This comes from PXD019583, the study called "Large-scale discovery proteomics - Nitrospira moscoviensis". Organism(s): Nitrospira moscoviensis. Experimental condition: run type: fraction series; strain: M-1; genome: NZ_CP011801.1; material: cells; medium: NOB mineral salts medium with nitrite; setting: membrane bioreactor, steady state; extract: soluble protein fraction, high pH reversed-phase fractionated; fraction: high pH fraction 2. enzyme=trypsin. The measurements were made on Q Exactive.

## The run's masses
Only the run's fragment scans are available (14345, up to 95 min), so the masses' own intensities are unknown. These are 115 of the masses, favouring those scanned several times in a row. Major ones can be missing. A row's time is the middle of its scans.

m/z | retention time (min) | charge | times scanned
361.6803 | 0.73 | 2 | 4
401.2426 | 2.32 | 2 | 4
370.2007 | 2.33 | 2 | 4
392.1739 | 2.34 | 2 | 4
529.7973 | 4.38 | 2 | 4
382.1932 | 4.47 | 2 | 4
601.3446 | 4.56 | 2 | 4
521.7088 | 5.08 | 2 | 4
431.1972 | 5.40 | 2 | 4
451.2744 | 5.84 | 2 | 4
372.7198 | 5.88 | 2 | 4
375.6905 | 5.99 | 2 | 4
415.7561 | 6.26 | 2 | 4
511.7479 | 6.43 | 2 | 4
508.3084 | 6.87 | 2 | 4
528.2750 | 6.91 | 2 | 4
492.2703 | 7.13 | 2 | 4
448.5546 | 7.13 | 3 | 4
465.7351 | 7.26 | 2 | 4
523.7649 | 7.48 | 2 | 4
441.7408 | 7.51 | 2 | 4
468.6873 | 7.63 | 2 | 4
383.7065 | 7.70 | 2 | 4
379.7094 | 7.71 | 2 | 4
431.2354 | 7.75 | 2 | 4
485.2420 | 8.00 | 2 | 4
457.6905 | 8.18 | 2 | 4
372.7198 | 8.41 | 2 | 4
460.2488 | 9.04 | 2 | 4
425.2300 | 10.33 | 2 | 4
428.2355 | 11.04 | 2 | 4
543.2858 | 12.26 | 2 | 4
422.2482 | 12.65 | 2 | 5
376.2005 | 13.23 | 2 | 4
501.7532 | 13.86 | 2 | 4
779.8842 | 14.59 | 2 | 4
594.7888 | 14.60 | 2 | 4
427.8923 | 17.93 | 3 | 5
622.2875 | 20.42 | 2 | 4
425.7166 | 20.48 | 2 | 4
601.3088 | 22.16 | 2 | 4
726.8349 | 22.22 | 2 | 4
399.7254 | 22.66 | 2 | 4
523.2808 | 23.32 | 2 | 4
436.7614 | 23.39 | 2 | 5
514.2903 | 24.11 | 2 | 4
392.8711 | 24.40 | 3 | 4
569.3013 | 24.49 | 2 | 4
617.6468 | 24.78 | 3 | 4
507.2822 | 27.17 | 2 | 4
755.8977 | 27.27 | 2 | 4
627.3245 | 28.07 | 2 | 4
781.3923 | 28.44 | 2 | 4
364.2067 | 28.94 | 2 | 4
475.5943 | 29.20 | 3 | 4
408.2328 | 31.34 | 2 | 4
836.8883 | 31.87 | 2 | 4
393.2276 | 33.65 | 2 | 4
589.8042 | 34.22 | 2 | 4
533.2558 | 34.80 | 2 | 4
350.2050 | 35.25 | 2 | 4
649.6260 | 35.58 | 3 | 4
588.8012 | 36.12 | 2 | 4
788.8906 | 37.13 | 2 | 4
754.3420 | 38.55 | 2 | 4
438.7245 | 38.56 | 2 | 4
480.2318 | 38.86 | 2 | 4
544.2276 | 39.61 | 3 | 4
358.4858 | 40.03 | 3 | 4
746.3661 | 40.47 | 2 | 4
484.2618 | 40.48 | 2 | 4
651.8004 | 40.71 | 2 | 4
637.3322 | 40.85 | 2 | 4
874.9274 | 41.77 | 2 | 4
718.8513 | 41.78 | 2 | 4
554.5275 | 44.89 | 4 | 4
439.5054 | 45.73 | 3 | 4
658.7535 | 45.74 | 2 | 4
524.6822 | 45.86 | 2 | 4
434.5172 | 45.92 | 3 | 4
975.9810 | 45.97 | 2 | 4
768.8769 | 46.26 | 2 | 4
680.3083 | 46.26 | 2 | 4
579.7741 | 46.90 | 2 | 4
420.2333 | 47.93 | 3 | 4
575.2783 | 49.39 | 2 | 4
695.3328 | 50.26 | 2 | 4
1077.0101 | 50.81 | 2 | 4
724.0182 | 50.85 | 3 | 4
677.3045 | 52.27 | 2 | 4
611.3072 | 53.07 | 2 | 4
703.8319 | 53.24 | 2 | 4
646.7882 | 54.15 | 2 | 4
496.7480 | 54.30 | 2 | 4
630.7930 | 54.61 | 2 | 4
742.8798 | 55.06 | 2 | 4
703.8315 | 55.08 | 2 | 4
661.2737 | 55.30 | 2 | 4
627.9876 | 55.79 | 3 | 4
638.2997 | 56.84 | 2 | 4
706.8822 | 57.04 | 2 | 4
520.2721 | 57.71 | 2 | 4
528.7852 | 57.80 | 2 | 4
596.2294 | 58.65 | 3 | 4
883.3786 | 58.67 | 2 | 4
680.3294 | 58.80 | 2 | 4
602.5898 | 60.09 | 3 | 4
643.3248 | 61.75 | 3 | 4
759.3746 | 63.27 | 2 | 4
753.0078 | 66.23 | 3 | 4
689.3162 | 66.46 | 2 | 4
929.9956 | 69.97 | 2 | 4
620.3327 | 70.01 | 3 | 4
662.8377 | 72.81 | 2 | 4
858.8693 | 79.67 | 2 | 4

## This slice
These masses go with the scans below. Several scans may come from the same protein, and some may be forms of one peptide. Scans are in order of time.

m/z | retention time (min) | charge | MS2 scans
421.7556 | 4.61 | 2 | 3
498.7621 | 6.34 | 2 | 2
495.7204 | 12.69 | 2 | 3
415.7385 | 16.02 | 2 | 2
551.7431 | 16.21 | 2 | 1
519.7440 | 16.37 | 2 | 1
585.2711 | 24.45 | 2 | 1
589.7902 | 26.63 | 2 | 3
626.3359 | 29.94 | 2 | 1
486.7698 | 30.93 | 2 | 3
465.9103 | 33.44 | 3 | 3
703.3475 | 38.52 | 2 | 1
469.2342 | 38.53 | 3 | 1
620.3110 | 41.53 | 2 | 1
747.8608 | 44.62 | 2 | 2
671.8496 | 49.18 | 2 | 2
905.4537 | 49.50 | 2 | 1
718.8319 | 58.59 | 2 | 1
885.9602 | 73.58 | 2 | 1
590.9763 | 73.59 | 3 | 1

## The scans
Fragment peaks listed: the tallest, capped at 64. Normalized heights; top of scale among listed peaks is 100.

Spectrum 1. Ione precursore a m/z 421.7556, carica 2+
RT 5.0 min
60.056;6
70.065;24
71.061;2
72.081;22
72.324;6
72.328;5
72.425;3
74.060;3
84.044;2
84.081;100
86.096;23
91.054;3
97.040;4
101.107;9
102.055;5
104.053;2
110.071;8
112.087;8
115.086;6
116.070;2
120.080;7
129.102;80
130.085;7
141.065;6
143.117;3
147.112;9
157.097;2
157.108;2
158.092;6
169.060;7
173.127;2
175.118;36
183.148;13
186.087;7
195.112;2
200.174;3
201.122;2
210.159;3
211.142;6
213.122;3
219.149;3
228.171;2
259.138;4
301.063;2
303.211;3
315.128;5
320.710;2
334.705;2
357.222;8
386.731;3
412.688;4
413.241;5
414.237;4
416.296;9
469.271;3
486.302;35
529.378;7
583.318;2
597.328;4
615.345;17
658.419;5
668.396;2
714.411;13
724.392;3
Peak assignments:
mz,ion
70.07,Imm-P
72.08,Imm-V
74.06,Imm-T
84.04,Imm-E-H2O
84.08,Imm-K-NH3
86.10,Imm-L/I
101.11,a1
102.06,Imm-E
112.09,Imm-R-NH3
157.11,y1-H2O
158.09,y1-NH3
175.12,y1
200.17,a2
210.16,b2-H2O
211.14,b2-NH3
228.17,b2
259.14,y2-NH3
334.71,b6++
413.24,prec-NH3++
469.27,y4-NH3
486.30,y4
597.33,y5-H2O
615.35,y5
668.40,b6
714.41,y6
Sequence: KVEPLTR, 0.98
Protein: Adenosine 5'-phosphosulfate reductase (cysH, A0A0K2G739)

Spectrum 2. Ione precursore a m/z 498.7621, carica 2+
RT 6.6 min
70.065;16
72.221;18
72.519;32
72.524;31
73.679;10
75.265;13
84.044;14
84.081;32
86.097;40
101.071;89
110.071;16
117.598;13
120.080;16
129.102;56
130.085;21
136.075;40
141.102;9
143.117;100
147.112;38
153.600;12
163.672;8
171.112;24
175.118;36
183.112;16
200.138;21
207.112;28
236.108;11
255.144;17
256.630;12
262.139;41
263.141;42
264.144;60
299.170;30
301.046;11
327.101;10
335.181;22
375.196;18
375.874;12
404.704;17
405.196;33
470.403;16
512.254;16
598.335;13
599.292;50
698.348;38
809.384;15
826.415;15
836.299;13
Peak assignments:
mz,ion
84.04,Imm-E-H2O
86.10,Imm-L/I
101.07,Imm-Q
110.07,Imm-H
143.12,a2
171.11,b2
175.12,y1
256.63,y4++
299.17,b3
375.20,y3
404.70,y7-H2O++
405.20,y7-NH3++
512.25,y4
599.29,y5
698.35,y6
809.38,y7-NH3
826.42,y7
Sequence: GLQVSHAER, 0.99
Protein: Uncharacterized protein (NITMOv2_4842, A0A0K2GJS9)

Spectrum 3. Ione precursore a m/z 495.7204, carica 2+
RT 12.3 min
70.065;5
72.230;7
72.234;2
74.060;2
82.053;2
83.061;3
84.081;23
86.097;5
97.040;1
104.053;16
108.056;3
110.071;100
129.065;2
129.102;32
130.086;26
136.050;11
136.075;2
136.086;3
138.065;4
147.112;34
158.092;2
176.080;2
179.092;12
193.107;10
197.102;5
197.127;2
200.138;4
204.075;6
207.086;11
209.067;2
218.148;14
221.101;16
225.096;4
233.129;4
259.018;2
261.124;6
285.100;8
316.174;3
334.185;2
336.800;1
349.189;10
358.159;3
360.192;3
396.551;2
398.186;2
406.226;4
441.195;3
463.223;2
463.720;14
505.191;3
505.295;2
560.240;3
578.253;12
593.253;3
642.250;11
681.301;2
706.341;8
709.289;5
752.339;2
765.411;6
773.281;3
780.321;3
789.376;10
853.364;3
Peak assignments:
mz,ion
84.08,Imm-K-NH3
86.10,Imm-L/I
104.05,Imm-M
110.07,Imm-H
129.10,y1-H2O
130.09,y1-NH3
147.11,y1
200.14,y2-H2O
218.15,y2
221.10,b2-CH4SO
233.13,int. M(ox)L-CO
261.12,int. M(ox)L
285.10,b2
334.19,b3-CH4SO
349.19,y3
358.16,int. LED
398.19,b3
463.22,b4-CH4SO
463.72,prec-CH4SO++
505.19,int. M(ox)LED
578.25,b5-CH4SO
593.25,y5
642.25,b5
706.34,y6
709.29,b6-CH4SO
773.28,b6
789.38,y7-CH4SO
853.36,y7
Sequence: HM(ox)LEDMAK, 0.99
Protein: Bacterioferritin (bfrB, A0A0K2G8K8)

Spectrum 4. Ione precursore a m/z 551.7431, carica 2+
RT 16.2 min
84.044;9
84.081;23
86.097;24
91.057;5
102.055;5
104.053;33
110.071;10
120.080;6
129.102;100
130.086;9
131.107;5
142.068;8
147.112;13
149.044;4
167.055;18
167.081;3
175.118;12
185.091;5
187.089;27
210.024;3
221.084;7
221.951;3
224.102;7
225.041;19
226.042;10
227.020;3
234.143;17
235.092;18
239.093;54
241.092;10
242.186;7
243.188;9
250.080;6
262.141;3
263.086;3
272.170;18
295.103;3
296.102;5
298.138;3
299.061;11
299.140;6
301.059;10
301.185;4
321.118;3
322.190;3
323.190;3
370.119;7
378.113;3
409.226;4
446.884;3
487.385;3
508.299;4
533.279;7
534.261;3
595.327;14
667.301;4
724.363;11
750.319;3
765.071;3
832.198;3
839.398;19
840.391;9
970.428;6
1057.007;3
Peak assignments:
mz,ion
84.04,Imm-E-H2O
102.06,Imm-E
104.05,Imm-M
110.07,Imm-H
175.12,y1
235.09,a2
263.09,b2
272.17,y2
378.11,b3
409.23,y3
508.30,y4
595.33,y5
724.36,y6
839.40,y7
970.43,y8
Sequence: MMDESVHPR with an M+1 precursor, 0.99
Protein: Uncharacterized protein (NITMOv2_4308, A0A0K2GII8)

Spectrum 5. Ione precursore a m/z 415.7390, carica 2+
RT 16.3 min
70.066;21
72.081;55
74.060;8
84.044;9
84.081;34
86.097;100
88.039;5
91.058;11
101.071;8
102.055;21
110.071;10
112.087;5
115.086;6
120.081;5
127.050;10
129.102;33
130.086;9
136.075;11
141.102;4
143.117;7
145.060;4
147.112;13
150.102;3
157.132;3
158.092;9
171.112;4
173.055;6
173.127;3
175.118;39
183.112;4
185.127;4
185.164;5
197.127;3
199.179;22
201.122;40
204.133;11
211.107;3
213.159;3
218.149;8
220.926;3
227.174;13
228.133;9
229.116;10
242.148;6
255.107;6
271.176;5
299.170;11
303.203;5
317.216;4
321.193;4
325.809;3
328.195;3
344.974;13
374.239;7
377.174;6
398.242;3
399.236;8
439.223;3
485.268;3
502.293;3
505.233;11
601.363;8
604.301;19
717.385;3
Peak assignments:
mz,ion
72.08,Imm-V
84.04,Imm-Q-NH3
86.10,Imm-L/I
88.04,Imm-D
101.07,Imm-Q
112.09,Imm-R-NH3
158.09,y1-NH3
175.12,y1
199.18,a2
227.17,b2
377.17,y3
505.23,y4
604.30,y5
717.39,y6
Sequence: LLVQSDR, 0.85
Protein: Bifunctional IPC transferase and DIPP synthase (NITMOv2_0605, A0A0K2G7U2)

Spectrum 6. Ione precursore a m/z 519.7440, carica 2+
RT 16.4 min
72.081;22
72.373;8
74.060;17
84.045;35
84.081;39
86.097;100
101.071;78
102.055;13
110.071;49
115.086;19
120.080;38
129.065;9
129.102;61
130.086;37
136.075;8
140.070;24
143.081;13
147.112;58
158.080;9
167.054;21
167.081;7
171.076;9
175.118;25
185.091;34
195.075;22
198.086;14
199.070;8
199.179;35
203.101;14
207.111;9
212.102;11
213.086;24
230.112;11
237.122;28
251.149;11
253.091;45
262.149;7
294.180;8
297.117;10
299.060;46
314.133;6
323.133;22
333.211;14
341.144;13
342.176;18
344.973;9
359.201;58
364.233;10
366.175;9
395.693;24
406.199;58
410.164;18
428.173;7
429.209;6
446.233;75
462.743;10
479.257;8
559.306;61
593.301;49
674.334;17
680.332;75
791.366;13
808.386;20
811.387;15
Peak assignments:
mz,ion
74.06,Imm-T
84.05,Imm-E-H2O
101.07,Imm-Q
102.06,a1
120.08,Imm-F
175.12,y1
203.10,a2
213.09,b2-H2O
262.15,y2
341.14,b3-H2O
342.18,y3-NH3
359.20,y3
395.69,y7-H2O++
428.17,b4-H2O
429.21,y4-NH3
446.23,y4
593.30,y5
680.33,y6
791.37,y7-NH3
808.39,y7
Sequence: ETQSFSPSR, 0.99
Protein: Transcriptional regulatory protein DevR (DosR) (devR, A0A0K2G7Q0)
Probably mixed in: ILHDPESVK/2 at m/z 519.28, with y1 147.11, y3 333.21, b3 364.23, b4 479.26, y5 559.31, y6 674.33, y7 811.39

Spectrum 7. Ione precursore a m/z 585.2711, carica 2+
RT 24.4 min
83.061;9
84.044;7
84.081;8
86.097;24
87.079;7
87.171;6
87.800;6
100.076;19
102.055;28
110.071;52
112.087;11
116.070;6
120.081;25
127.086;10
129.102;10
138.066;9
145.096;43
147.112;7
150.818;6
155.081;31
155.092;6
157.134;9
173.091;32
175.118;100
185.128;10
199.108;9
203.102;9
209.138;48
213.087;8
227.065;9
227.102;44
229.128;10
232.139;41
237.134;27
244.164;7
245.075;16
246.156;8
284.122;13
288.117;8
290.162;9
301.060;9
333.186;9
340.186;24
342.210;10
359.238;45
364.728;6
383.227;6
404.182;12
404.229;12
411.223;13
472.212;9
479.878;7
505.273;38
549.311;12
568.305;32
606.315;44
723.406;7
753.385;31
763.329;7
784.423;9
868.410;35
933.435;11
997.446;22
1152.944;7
Peak assignments:
mz,ion
84.04,Imm-E-H2O
102.06,Imm-E
112.09,Imm-R-NH3
120.08,Imm-F
145.10,a2
155.08,b2-H2O
173.09,b2
175.12,y1
229.13,y2-NH3
246.16,y2
284.12,b3-H2O
333.19,y3
404.23,y4
505.27,y5
606.32,y6
753.39,y7
868.41,y8
997.45,y9
Sequence: ATEDFTTASAR, 0.99
Protein: Putative Zn-dependent peptidase, M16 family (NITMOv2_4177, A0A0K2GIW3)

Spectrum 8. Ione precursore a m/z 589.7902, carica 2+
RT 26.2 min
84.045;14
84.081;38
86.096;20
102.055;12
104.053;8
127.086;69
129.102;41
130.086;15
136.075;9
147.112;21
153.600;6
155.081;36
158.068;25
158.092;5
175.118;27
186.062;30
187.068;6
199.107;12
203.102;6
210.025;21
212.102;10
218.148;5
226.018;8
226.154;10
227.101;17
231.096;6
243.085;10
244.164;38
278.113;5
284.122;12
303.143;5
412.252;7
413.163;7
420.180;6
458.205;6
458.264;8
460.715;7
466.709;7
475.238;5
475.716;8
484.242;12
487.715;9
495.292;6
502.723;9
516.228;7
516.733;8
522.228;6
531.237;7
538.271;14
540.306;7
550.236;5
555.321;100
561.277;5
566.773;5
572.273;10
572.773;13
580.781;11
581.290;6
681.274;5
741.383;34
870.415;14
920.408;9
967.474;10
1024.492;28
Peak assignments:
mz,ion
84.05,Imm-E-H2O
102.06,Imm-E
127.09,a2
155.08,b2
158.09,y1-NH3
175.12,y1
187.07,int. EG
199.11,int. PE-CO
212.10,b3
227.10,int. PE
284.12,int. GPE
413.16,int. PEGE
420.18,b5-H2O
458.26,y4
475.24,y9-H2O++
484.24,y9++
555.32,y5
561.28,y11++
580.78,prec-H2O++
741.38,y7
870.42,y8
967.47,y9
1024.49,y10
Sequence: GPGPEGEPPSVR, 0.99
Protein: Uncharacterized protein (NITMOv2_4308, A0A0K2GII8)

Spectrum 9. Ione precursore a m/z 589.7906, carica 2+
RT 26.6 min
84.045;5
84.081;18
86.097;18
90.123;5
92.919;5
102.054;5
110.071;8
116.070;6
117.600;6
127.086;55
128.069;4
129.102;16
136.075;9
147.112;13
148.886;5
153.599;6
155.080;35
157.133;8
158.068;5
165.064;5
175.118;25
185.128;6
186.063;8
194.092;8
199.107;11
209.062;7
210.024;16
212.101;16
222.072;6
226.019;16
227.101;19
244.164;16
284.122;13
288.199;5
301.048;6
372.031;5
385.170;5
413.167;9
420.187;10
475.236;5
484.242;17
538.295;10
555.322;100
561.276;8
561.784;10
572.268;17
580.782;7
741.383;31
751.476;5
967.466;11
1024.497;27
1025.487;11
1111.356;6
The same precursor as scan 8 and at about the same time. The peaks in common include that scan's b2, b3, y1, y5, y7, y9++, y10 and y11++.
Peak assignments:
mz,ion
84.05,Imm-E-H2O
102.05,Imm-E
127.09,a2
155.08,b2
175.12,y1
194.09,b3-H2O
199.11,int. PE-CO
212.10,b3
227.10,int. PE
284.12,int. GPE
420.19,b5-H2O
475.24,y9-H2O++
484.24,y9++
538.30,y5-NH3
555.32,y5
561.28,y11++
580.78,prec-H2O++
741.38,y7
1024.50,y10
Sequence: GPGPEGEPPSVR, 0.99
Protein: Uncharacterized protein (NITMOv2_4308, A0A0K2GII8)

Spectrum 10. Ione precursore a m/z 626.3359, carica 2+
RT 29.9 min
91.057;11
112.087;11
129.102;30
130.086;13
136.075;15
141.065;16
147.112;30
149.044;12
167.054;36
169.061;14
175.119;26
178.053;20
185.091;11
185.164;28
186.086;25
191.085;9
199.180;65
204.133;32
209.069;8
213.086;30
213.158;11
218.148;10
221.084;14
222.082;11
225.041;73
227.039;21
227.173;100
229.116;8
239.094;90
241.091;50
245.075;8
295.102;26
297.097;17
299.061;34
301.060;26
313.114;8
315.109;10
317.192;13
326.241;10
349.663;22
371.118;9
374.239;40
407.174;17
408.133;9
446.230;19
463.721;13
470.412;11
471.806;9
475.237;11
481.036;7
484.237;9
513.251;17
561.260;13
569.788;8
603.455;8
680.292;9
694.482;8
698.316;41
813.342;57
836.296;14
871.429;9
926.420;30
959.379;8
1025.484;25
Peak assignments:
mz,ion
112.09,Imm-R-NH3
175.12,y1
199.18,a2
227.17,b2
317.19,y3
326.24,b3
349.66,y6++
407.17,y7++
446.23,y4
463.72,y8++
513.25,y9++
561.26,y5
569.79,y10++
698.32,y6
813.34,y7
926.42,y8
1025.48,y9
Sequence: ILVIDHDEAAR, 0.99
Protein: Response regulatory domain-containing protein (NITMOv2_4041, A0A0K2GHK2)

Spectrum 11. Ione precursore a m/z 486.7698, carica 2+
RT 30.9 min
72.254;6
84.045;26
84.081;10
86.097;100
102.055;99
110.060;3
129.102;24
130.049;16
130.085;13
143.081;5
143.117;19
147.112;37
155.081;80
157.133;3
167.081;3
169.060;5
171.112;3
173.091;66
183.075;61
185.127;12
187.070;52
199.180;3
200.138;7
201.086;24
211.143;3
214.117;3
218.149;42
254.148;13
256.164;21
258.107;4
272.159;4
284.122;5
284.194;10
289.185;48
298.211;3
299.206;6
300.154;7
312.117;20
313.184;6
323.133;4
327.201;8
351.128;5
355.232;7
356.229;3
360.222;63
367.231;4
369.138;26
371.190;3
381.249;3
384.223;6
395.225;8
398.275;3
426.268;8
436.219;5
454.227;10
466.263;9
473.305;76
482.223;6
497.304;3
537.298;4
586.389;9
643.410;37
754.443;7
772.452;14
Peak assignments:
mz,ion
84.05,Imm-E-H2O
84.08,Imm-K-NH3
86.10,Imm-L/I
102.06,a1
129.10,y1-H2O
130.09,y1-NH3
143.08,int. AA
143.12,int. GI-CO
147.11,y1
157.13,int. LA-CO
169.06,int. EG-H2O
171.11,int. GI
173.09,a2
183.08,b2-H2O
185.13,int. LA
187.07,int. EG
200.14,y2-H2O
201.09,b2
214.12,int. AAA
218.15,y2
256.16,int. LAA
258.11,int. AEG
272.16,y3-NH3
284.19,int. GIL
289.19,y3
298.21,int. ILA
300.15,int. EGI
312.12,b3-H2O
327.20,int. LAAA
355.23,int. GILA
360.22,y4
369.14,b4-H2O
371.19,int. AEGI
473.31,y5
482.22,b5-H2O
586.39,y6
643.41,y7
754.44,y8-H2O
772.45,y8
Sequence: EAEGILAAAK, 0.99
Protein: ATP synthase subunit b (atpF, A0A0K2GI75)

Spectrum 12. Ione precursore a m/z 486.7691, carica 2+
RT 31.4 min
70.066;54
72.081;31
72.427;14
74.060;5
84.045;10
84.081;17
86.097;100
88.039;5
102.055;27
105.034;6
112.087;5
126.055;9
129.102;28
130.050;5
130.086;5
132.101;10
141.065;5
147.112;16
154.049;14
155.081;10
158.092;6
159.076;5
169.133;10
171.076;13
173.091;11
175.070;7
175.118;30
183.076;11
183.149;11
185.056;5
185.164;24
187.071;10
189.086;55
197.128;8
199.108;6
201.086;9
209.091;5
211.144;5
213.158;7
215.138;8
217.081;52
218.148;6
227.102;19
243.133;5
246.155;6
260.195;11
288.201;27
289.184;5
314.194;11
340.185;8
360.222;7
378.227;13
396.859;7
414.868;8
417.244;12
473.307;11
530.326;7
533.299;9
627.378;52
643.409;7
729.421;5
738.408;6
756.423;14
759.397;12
The same precursor as scan 11 and at about the same time. Shared peaks include that scan's b2, y1, y2, y3, y4, y5 and y7.
Peak assignments:
mz,ion
84.05,Imm-E-H2O
84.08,Imm-K-NH3
86.10,Imm-L/I
102.06,a1
129.10,y1-H2O
130.09,y1-NH3
147.11,y1
173.09,a2
183.08,b2-H2O
201.09,b2
218.15,y2
289.18,y3
360.22,y4
473.31,y5
643.41,y7
Sequence: EAEGILAAAK, 0.99
Protein: ATP synthase subunit b (atpF, A0A0K2GI75)
Probably mixed in: SEEPIELR/2 at m/z 486.75, with y1 175.12, b2 217.08, y2 288.20, y3 417.24, y4 530.33, y5 627.38, y6 756.42

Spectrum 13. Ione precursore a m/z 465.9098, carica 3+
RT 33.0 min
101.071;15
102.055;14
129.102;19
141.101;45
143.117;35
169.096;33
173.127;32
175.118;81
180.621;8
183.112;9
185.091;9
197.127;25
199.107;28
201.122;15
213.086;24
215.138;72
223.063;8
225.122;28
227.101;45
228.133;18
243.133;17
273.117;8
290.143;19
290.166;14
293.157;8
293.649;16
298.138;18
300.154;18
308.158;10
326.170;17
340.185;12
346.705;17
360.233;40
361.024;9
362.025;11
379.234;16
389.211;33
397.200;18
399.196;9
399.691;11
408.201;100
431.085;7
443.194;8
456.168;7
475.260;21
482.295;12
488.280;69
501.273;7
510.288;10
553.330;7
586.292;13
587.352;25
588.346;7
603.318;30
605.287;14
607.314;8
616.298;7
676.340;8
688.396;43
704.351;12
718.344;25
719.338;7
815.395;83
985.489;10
Peak assignments:
mz,ion
101.07,Imm-Q
102.06,Imm-E
141.10,a2
169.10,b2
175.12,y1
180.62,y3++
293.16,y5-H2O++
293.65,y5-NH3++
298.14,b3
300.15,int. ELG
326.17,int. IPD
340.19,int. PEL
360.23,y3
399.20,y7-H2O++
399.69,y7-NH3++
408.20,y7++
456.17,int. PDQD
475.26,y4
510.29,int. PELGI
586.29,y5-NH3
603.32,y5
718.34,y6
815.40,y7
Sequence: APELGIPDQDGKR, 0.99
Protein: thioredoxin-dependent peroxiredoxin (bcp, A0A0K2GAH9)

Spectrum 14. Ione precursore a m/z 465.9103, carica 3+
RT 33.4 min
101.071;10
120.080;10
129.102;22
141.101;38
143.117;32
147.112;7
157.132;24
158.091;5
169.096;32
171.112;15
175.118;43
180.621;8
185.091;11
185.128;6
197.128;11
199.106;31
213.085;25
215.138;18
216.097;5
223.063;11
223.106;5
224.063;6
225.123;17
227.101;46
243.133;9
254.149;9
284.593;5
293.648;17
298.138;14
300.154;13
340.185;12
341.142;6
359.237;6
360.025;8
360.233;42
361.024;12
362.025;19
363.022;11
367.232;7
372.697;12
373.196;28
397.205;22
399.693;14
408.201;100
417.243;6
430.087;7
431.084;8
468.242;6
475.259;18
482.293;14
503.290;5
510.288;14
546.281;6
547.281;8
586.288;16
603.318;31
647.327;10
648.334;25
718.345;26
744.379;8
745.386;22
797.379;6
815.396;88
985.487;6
Same precursor as scan 13 and at about the same time. Shared peaks include that scan's y1, y3, y3++, y4, y5, y6, y7 and y7++.
Peak assignments:
mz,ion
101.07,Imm-Q
141.10,a2
143.12,int. LG-CO
158.09,y1-NH3
169.10,b2
171.11,int. LG
175.12,y1
180.62,y3++
185.09,int. PD-CO
199.11,int. PE-CO
213.09,int. PD
215.14,int. EL-CO
225.12,int. EL-H2O
227.10,int. PE
243.13,int. EL
293.65,y5-NH3++
298.14,b3
300.15,int. ELG
340.19,int. PEL
341.14,int. PDQ
360.23,y3
397.21,int. PELG
408.20,y7++
468.24,b5
475.26,y4
510.29,int. PELGI
586.29,y5-NH3
603.32,y5
718.35,y6
797.38,y7-H2O
815.40,y7
Sequence: APELGIPDQDGKR, 0.99
Protein: thioredoxin-dependent peroxiredoxin (bcp, A0A0K2GAH9)
Probably mixed in: ALPTELER/2 at m/z 464.76, with b2 185.13, y3 417.24, y4 546.28, y5 647.33, y6 744.38

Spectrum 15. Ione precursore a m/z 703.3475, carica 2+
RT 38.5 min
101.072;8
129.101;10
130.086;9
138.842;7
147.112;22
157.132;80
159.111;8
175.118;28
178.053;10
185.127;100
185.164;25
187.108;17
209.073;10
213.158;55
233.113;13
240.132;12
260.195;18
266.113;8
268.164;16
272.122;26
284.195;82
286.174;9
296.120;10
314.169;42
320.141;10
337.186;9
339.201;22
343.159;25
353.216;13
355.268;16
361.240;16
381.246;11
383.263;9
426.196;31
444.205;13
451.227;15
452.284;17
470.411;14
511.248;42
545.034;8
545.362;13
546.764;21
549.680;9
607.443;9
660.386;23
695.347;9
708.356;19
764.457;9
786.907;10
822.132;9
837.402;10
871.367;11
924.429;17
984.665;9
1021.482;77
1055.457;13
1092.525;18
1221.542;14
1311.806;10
Peak assignments:
mz,ion
157.13,a2
175.12,y1
185.13,b2
286.17,a3
314.17,b3
451.23,y3
511.25,y8++
546.76,y9++
708.36,y5
837.40,y6
924.43,y7
1021.48,y8
1092.53,y9
Sequence: ALEAPSEKEFER, 0.99
Protein: Chemotaxis methyl-accepting receptor HlyB-like 4HB MCP domain-containing protein (NITMOv2_4295, A0A0K2GJ58)

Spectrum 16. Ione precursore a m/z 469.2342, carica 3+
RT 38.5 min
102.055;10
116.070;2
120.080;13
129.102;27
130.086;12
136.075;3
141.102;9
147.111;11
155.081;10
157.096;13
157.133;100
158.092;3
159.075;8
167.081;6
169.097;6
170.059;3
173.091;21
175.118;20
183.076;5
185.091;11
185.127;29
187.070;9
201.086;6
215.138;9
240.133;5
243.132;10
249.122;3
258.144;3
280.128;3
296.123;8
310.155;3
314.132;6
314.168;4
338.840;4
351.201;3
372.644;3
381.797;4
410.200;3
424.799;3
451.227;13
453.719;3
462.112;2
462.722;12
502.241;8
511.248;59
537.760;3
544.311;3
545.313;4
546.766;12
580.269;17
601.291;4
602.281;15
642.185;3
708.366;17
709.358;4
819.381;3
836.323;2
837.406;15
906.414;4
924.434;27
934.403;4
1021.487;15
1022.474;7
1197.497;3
Same neutral mass as scan 15, in a different charge state and at about the same time. Recurring here: that scan's y1, y3, y5, y6, y7, y8, y8++ and y9++.
Peak assignments:
mz,ion
102.06,Imm-E
120.08,Imm-F
141.10,int. AP-CO
157.10,int. PS-CO
157.13,a2
158.09,y1-NH3
167.08,int. PS-H2O
169.10,int. AP
173.09,int. EA-CO
175.12,y1
183.08,int. EA-H2O
185.09,int. PS
185.13,b2
201.09,int. EA
215.14,int. LE-CO
240.13,int. EK-H2O
243.13,int. LE
258.14,int. EK
296.12,int. PSE-H2O
314.13,int. PSE
314.17,b3
410.20,y6-H2O++
451.23,y3
453.72,y7-H2O++
462.72,y7++
502.24,y8-H2O++
511.25,y8++
537.76,y9-H2O++
546.77,y9++
580.27,y4
602.28,y10-H2O++
708.37,y5
837.41,y6
924.43,y7
1021.49,y8
Sequence: ALEAPSEKEFER, 0.99
Protein: Chemotaxis methyl-accepting receptor HlyB-like 4HB MCP domain-containing protein (NITMOv2_4295, A0A0K2GJ58)

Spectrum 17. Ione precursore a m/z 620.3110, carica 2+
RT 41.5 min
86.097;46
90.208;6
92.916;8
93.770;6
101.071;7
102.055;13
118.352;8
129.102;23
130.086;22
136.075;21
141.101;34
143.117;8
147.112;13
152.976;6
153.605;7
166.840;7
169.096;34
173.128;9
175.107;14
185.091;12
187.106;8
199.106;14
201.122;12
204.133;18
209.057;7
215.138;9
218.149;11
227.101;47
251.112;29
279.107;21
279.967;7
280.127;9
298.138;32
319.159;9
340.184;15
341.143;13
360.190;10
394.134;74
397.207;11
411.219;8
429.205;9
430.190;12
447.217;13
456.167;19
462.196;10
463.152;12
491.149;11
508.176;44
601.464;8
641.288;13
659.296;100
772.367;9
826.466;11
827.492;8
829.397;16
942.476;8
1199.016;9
Compared with scan 13, this peptide measures about 156.10 Da lighter. The peaks in common include scan 13's b2 and b3. Shifted by that mass: scan 13's y3 to 204.13 (y2 here), y4 to 319.16 (y3 here), y5 to 447.22 (y4 here), y7 to 659.30 (y6 here).
Peak assignments:
mz,ion
86.10,Imm-L/I
101.07,Imm-Q
102.06,Imm-E
129.10,y1-H2O
130.09,y1-NH3
141.10,a2
147.11,y1
169.10,b2
187.11,y2-NH3
199.11,int. PE-CO
204.13,y2
227.10,int. PE
280.13,b3-H2O
298.14,b3
319.16,y3
340.18,int. PEL
341.14,int. PDQ
397.21,int. PELG
411.22,b4
429.21,y4-H2O
430.19,y4-NH3
447.22,y4
456.17,int. PDQD
641.29,y6-H2O
659.30,y6
772.37,y7
829.40,y8
942.48,y9
Sequence: APELGIPDQDGK, 0.99
Protein: thioredoxin-dependent peroxiredoxin (bcp, A0A0K2GAH9)

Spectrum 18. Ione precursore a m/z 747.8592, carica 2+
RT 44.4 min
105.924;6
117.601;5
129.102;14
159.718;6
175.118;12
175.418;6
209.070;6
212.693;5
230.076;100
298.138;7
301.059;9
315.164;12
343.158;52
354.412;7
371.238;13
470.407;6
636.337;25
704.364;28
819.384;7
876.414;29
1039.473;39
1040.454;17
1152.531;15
Peak assignments:
mz,ion
175.12,y1
230.08,b2
315.16,a3
343.16,b3
704.36,y7
819.38,y8
876.41,y9
1039.47,y10
Sequence: DNLLYGDGTATQAR, 0.99
Protein: Multidrug resistance ABC transporter ATP-binding and permease (NITMOv2_2407, A0A0K2GDZ0)

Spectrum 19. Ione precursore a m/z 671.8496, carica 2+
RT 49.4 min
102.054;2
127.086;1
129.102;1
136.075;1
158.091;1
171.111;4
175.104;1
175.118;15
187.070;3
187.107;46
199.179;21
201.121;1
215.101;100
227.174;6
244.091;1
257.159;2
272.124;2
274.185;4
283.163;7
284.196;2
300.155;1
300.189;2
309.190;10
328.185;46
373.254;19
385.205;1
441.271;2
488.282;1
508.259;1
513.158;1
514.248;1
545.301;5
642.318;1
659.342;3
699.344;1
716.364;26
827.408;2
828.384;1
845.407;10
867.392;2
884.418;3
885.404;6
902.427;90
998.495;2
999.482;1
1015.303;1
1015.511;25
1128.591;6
Peak assignments:
mz,ion
102.05,Imm-E
158.09,y1-NH3
171.11,int. IG
175.12,y1
187.07,int. GE
187.11,a2
199.18,int. LI-CO
215.10,b2
227.17,int. LI
244.09,int. GEG
257.16,y2-NH3
272.12,int. GDV
274.19,y2
284.20,int. LIG
300.16,int. IGE
300.19,a3
328.19,b3
373.25,y3
441.27,b4
488.28,y4
508.26,y10++
545.30,y5
642.32,y6-NH3
659.34,y6
699.34,y7-NH3
716.36,y7
828.38,y8-NH3
845.41,y8
884.42,y9-H2O
885.40,y9-NH3
902.43,y9
1015.51,y10
1128.59,y11
Sequence: DVLIGEGNGDVVR, 0.99
Protein: Putative Heavy metal efflux system, membrane fusion protein (NITMOv2_2615, A0A0K2GDK0)

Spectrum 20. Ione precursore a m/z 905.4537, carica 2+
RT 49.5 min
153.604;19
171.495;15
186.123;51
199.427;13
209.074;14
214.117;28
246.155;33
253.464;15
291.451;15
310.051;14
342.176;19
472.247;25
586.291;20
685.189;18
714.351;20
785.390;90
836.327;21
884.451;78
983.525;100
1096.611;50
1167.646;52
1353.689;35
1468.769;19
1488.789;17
Peak assignments:
mz,ion
186.12,a2
214.12,b2
246.16,y2
342.18,b3
472.25,y4
586.29,y5
714.35,y6
785.39,y7
884.45,y8
983.53,y9
1096.61,y10
1167.65,y11
1353.69,y13
Sequence: NVQDGEAIVVAQNPEAR, 0.99
Protein: Bifunctional IPC transferase and DIPP synthase (NITMOv2_0605, A0A0K2G7U2)

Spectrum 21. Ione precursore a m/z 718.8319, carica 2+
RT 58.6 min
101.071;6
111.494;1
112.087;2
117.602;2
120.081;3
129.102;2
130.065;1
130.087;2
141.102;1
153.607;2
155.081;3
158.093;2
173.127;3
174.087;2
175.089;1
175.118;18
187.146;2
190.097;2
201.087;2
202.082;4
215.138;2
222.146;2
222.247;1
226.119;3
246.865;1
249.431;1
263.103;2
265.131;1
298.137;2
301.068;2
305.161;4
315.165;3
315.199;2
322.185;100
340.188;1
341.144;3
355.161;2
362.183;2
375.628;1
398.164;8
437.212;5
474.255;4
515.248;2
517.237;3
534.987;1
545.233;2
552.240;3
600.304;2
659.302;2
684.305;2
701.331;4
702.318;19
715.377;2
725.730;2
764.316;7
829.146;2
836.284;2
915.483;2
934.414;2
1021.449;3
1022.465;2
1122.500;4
Peak assignments:
mz,ion
112.09,Imm-R-NH3
120.08,Imm-F
158.09,y1-NH3
174.09,a2
175.12,y1
202.08,b2
215.14,int. LT
263.10,int. DF
298.14,b3-NH3
305.16,y2-NH3
315.17,b3
322.19,y2
437.21,y3
552.24,y4
764.32,y6
934.41,y8
1021.45,y9
1122.50,y10
Sequence: NSLTSGIPDDDFR, 0.99
Protein: Uncharacterized protein (NITMOv2_0074, A0A0K2G6C3)

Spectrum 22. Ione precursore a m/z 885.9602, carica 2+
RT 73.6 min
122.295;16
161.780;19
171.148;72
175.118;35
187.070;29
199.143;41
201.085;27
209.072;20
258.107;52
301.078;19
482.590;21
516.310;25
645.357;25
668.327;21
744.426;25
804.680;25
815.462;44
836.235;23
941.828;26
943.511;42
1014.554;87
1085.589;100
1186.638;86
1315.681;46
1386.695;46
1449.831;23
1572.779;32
Peak assignments:
mz,ion
171.15,a2
175.12,y1
187.07,int. GE
199.14,b2
201.09,int. EA
258.11,int. GEA
516.31,y4
645.36,y5
668.33,b7-H2O
744.43,y6
815.46,y7
943.51,y8
1014.55,y9
1085.59,y10
1186.64,y11
1315.68,y12
1572.78,y15
Sequence: VVGEAETAAQAVELVER, 0.99
Protein: Transcriptional regulatory protein DevR (DosR) (devR, A0A0K2G7Q0)

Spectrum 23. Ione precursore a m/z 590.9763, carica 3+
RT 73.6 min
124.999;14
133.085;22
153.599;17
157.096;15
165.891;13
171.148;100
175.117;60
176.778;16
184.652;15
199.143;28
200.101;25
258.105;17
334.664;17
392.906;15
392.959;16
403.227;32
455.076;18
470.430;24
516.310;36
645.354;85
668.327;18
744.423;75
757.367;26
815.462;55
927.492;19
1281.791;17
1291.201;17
The same neutral mass as scan 22, at another charge and at about the same time. The peaks in common include scan 22's b2, y1, y4, y5, y6 and y7.
Peak assignments:
mz,ion
157.10,int. VG
171.15,a2
175.12,y1
199.14,b2
200.10,int. AQ
258.11,int. GEA
403.23,y3
516.31,y4
645.35,y5
668.33,b7-H2O
744.42,y6
757.37,b8
815.46,y7
Sequence: VVGEAETAAQAVELVER, 0.99
Protein: Transcriptional regulatory protein DevR (DosR) (devR, A0A0K2G7Q0)

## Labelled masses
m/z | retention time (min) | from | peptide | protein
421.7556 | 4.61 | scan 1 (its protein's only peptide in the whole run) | KVEPLTR | cysH (rests on one peptide)
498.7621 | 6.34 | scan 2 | GLQVSHAER | Uncharacterized protein (A0A0K2GJS9)
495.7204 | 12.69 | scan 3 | HM(ox)LEDMAK | bfrB
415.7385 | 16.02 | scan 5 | LLVQSDR | Bifunctional IPC transferase and DIPP synthase (A0A0K2G7U2)
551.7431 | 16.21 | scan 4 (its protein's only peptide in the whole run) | MMDESVHPR with an M+1 precursor | Uncharacterized protein (A0A0K2GII8) (rests on one peptide)
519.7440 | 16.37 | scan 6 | ETQSFSPSR | devR
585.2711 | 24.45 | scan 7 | ATEDFTTASAR | Putative Zn-dependent peptidase, M16 family (A0A0K2GIW3)
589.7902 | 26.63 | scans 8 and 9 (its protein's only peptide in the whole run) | GPGPEGEPPSVR | Uncharacterized protein (A0A0K2GII8) (rests on one peptide)
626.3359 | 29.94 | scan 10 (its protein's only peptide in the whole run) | ILVIDHDEAAR | Response regulatory domain-containing protein (A0A0K2GHK2) (rests on one peptide)
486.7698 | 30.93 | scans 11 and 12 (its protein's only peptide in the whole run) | EAEGILAAAK | atpF (rests on one peptide)
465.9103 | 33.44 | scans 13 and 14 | APELGIPDQDGKR | bcp
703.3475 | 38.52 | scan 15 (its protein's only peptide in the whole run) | ALEAPSEKEFER | Chemotaxis methyl-accepting receptor HlyB-like 4HB MCP domain-containing protein (A0A0K2GJ58) (rests on one peptide)
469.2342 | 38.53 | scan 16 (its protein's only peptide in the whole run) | ALEAPSEKEFER | Chemotaxis methyl-accepting receptor HlyB-like 4HB MCP domain-containing protein (A0A0K2GJ58) (rests on one peptide)
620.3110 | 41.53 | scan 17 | APELGIPDQDGK | bcp
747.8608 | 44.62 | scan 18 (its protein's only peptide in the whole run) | DNLLYGDGTATQAR | Multidrug resistance ABC transporter ATP-binding and permease (A0A0K2GDZ0) (rests on one peptide)
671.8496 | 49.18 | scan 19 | DVLIGEGNGDVVR | Putative Heavy metal efflux system, membrane fusion protein (A0A0K2GDK0)
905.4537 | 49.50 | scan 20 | NVQDGEAIVVAQNPEAR | Bifunctional IPC transferase and DIPP synthase (A0A0K2G7U2)
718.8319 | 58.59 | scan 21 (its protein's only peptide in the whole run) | NSLTSGIPDDDFR | Uncharacterized protein (A0A0K2G6C3) (rests on one peptide)
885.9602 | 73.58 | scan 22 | VVGEAETAAQAVELVER | devR
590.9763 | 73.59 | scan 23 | VVGEAETAAQAVELVER | devR

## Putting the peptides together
- Scans 4, 8 and 9: 2 peptides of Uncharacterized protein (NITMOv2_4308, A0A0K2GII8). These scans cover residues 1-9 and 100-111 of its 177 residues.
- Scans 5 and 20: 2 peptides of Bifunctional IPC transferase and DIPP synthase (NITMOv2_0605, A0A0K2G7U2). These scans cover residues 137-153 and 164-170 of its 478 residues.
- Scans 6, 22 and 23: 2 peptides of Transcriptional regulatory protein DevR (DosR) (devR, A0A0K2G7Q0). These scans cover residues 33-49 and 214-222 of its 224 residues.
- Scans 13, 14 and 17: 2 peptides of thioredoxin-dependent peroxiredoxin (bcp, A0A0K2GAH9). These scans cover residues 11-23 of its 155 residues.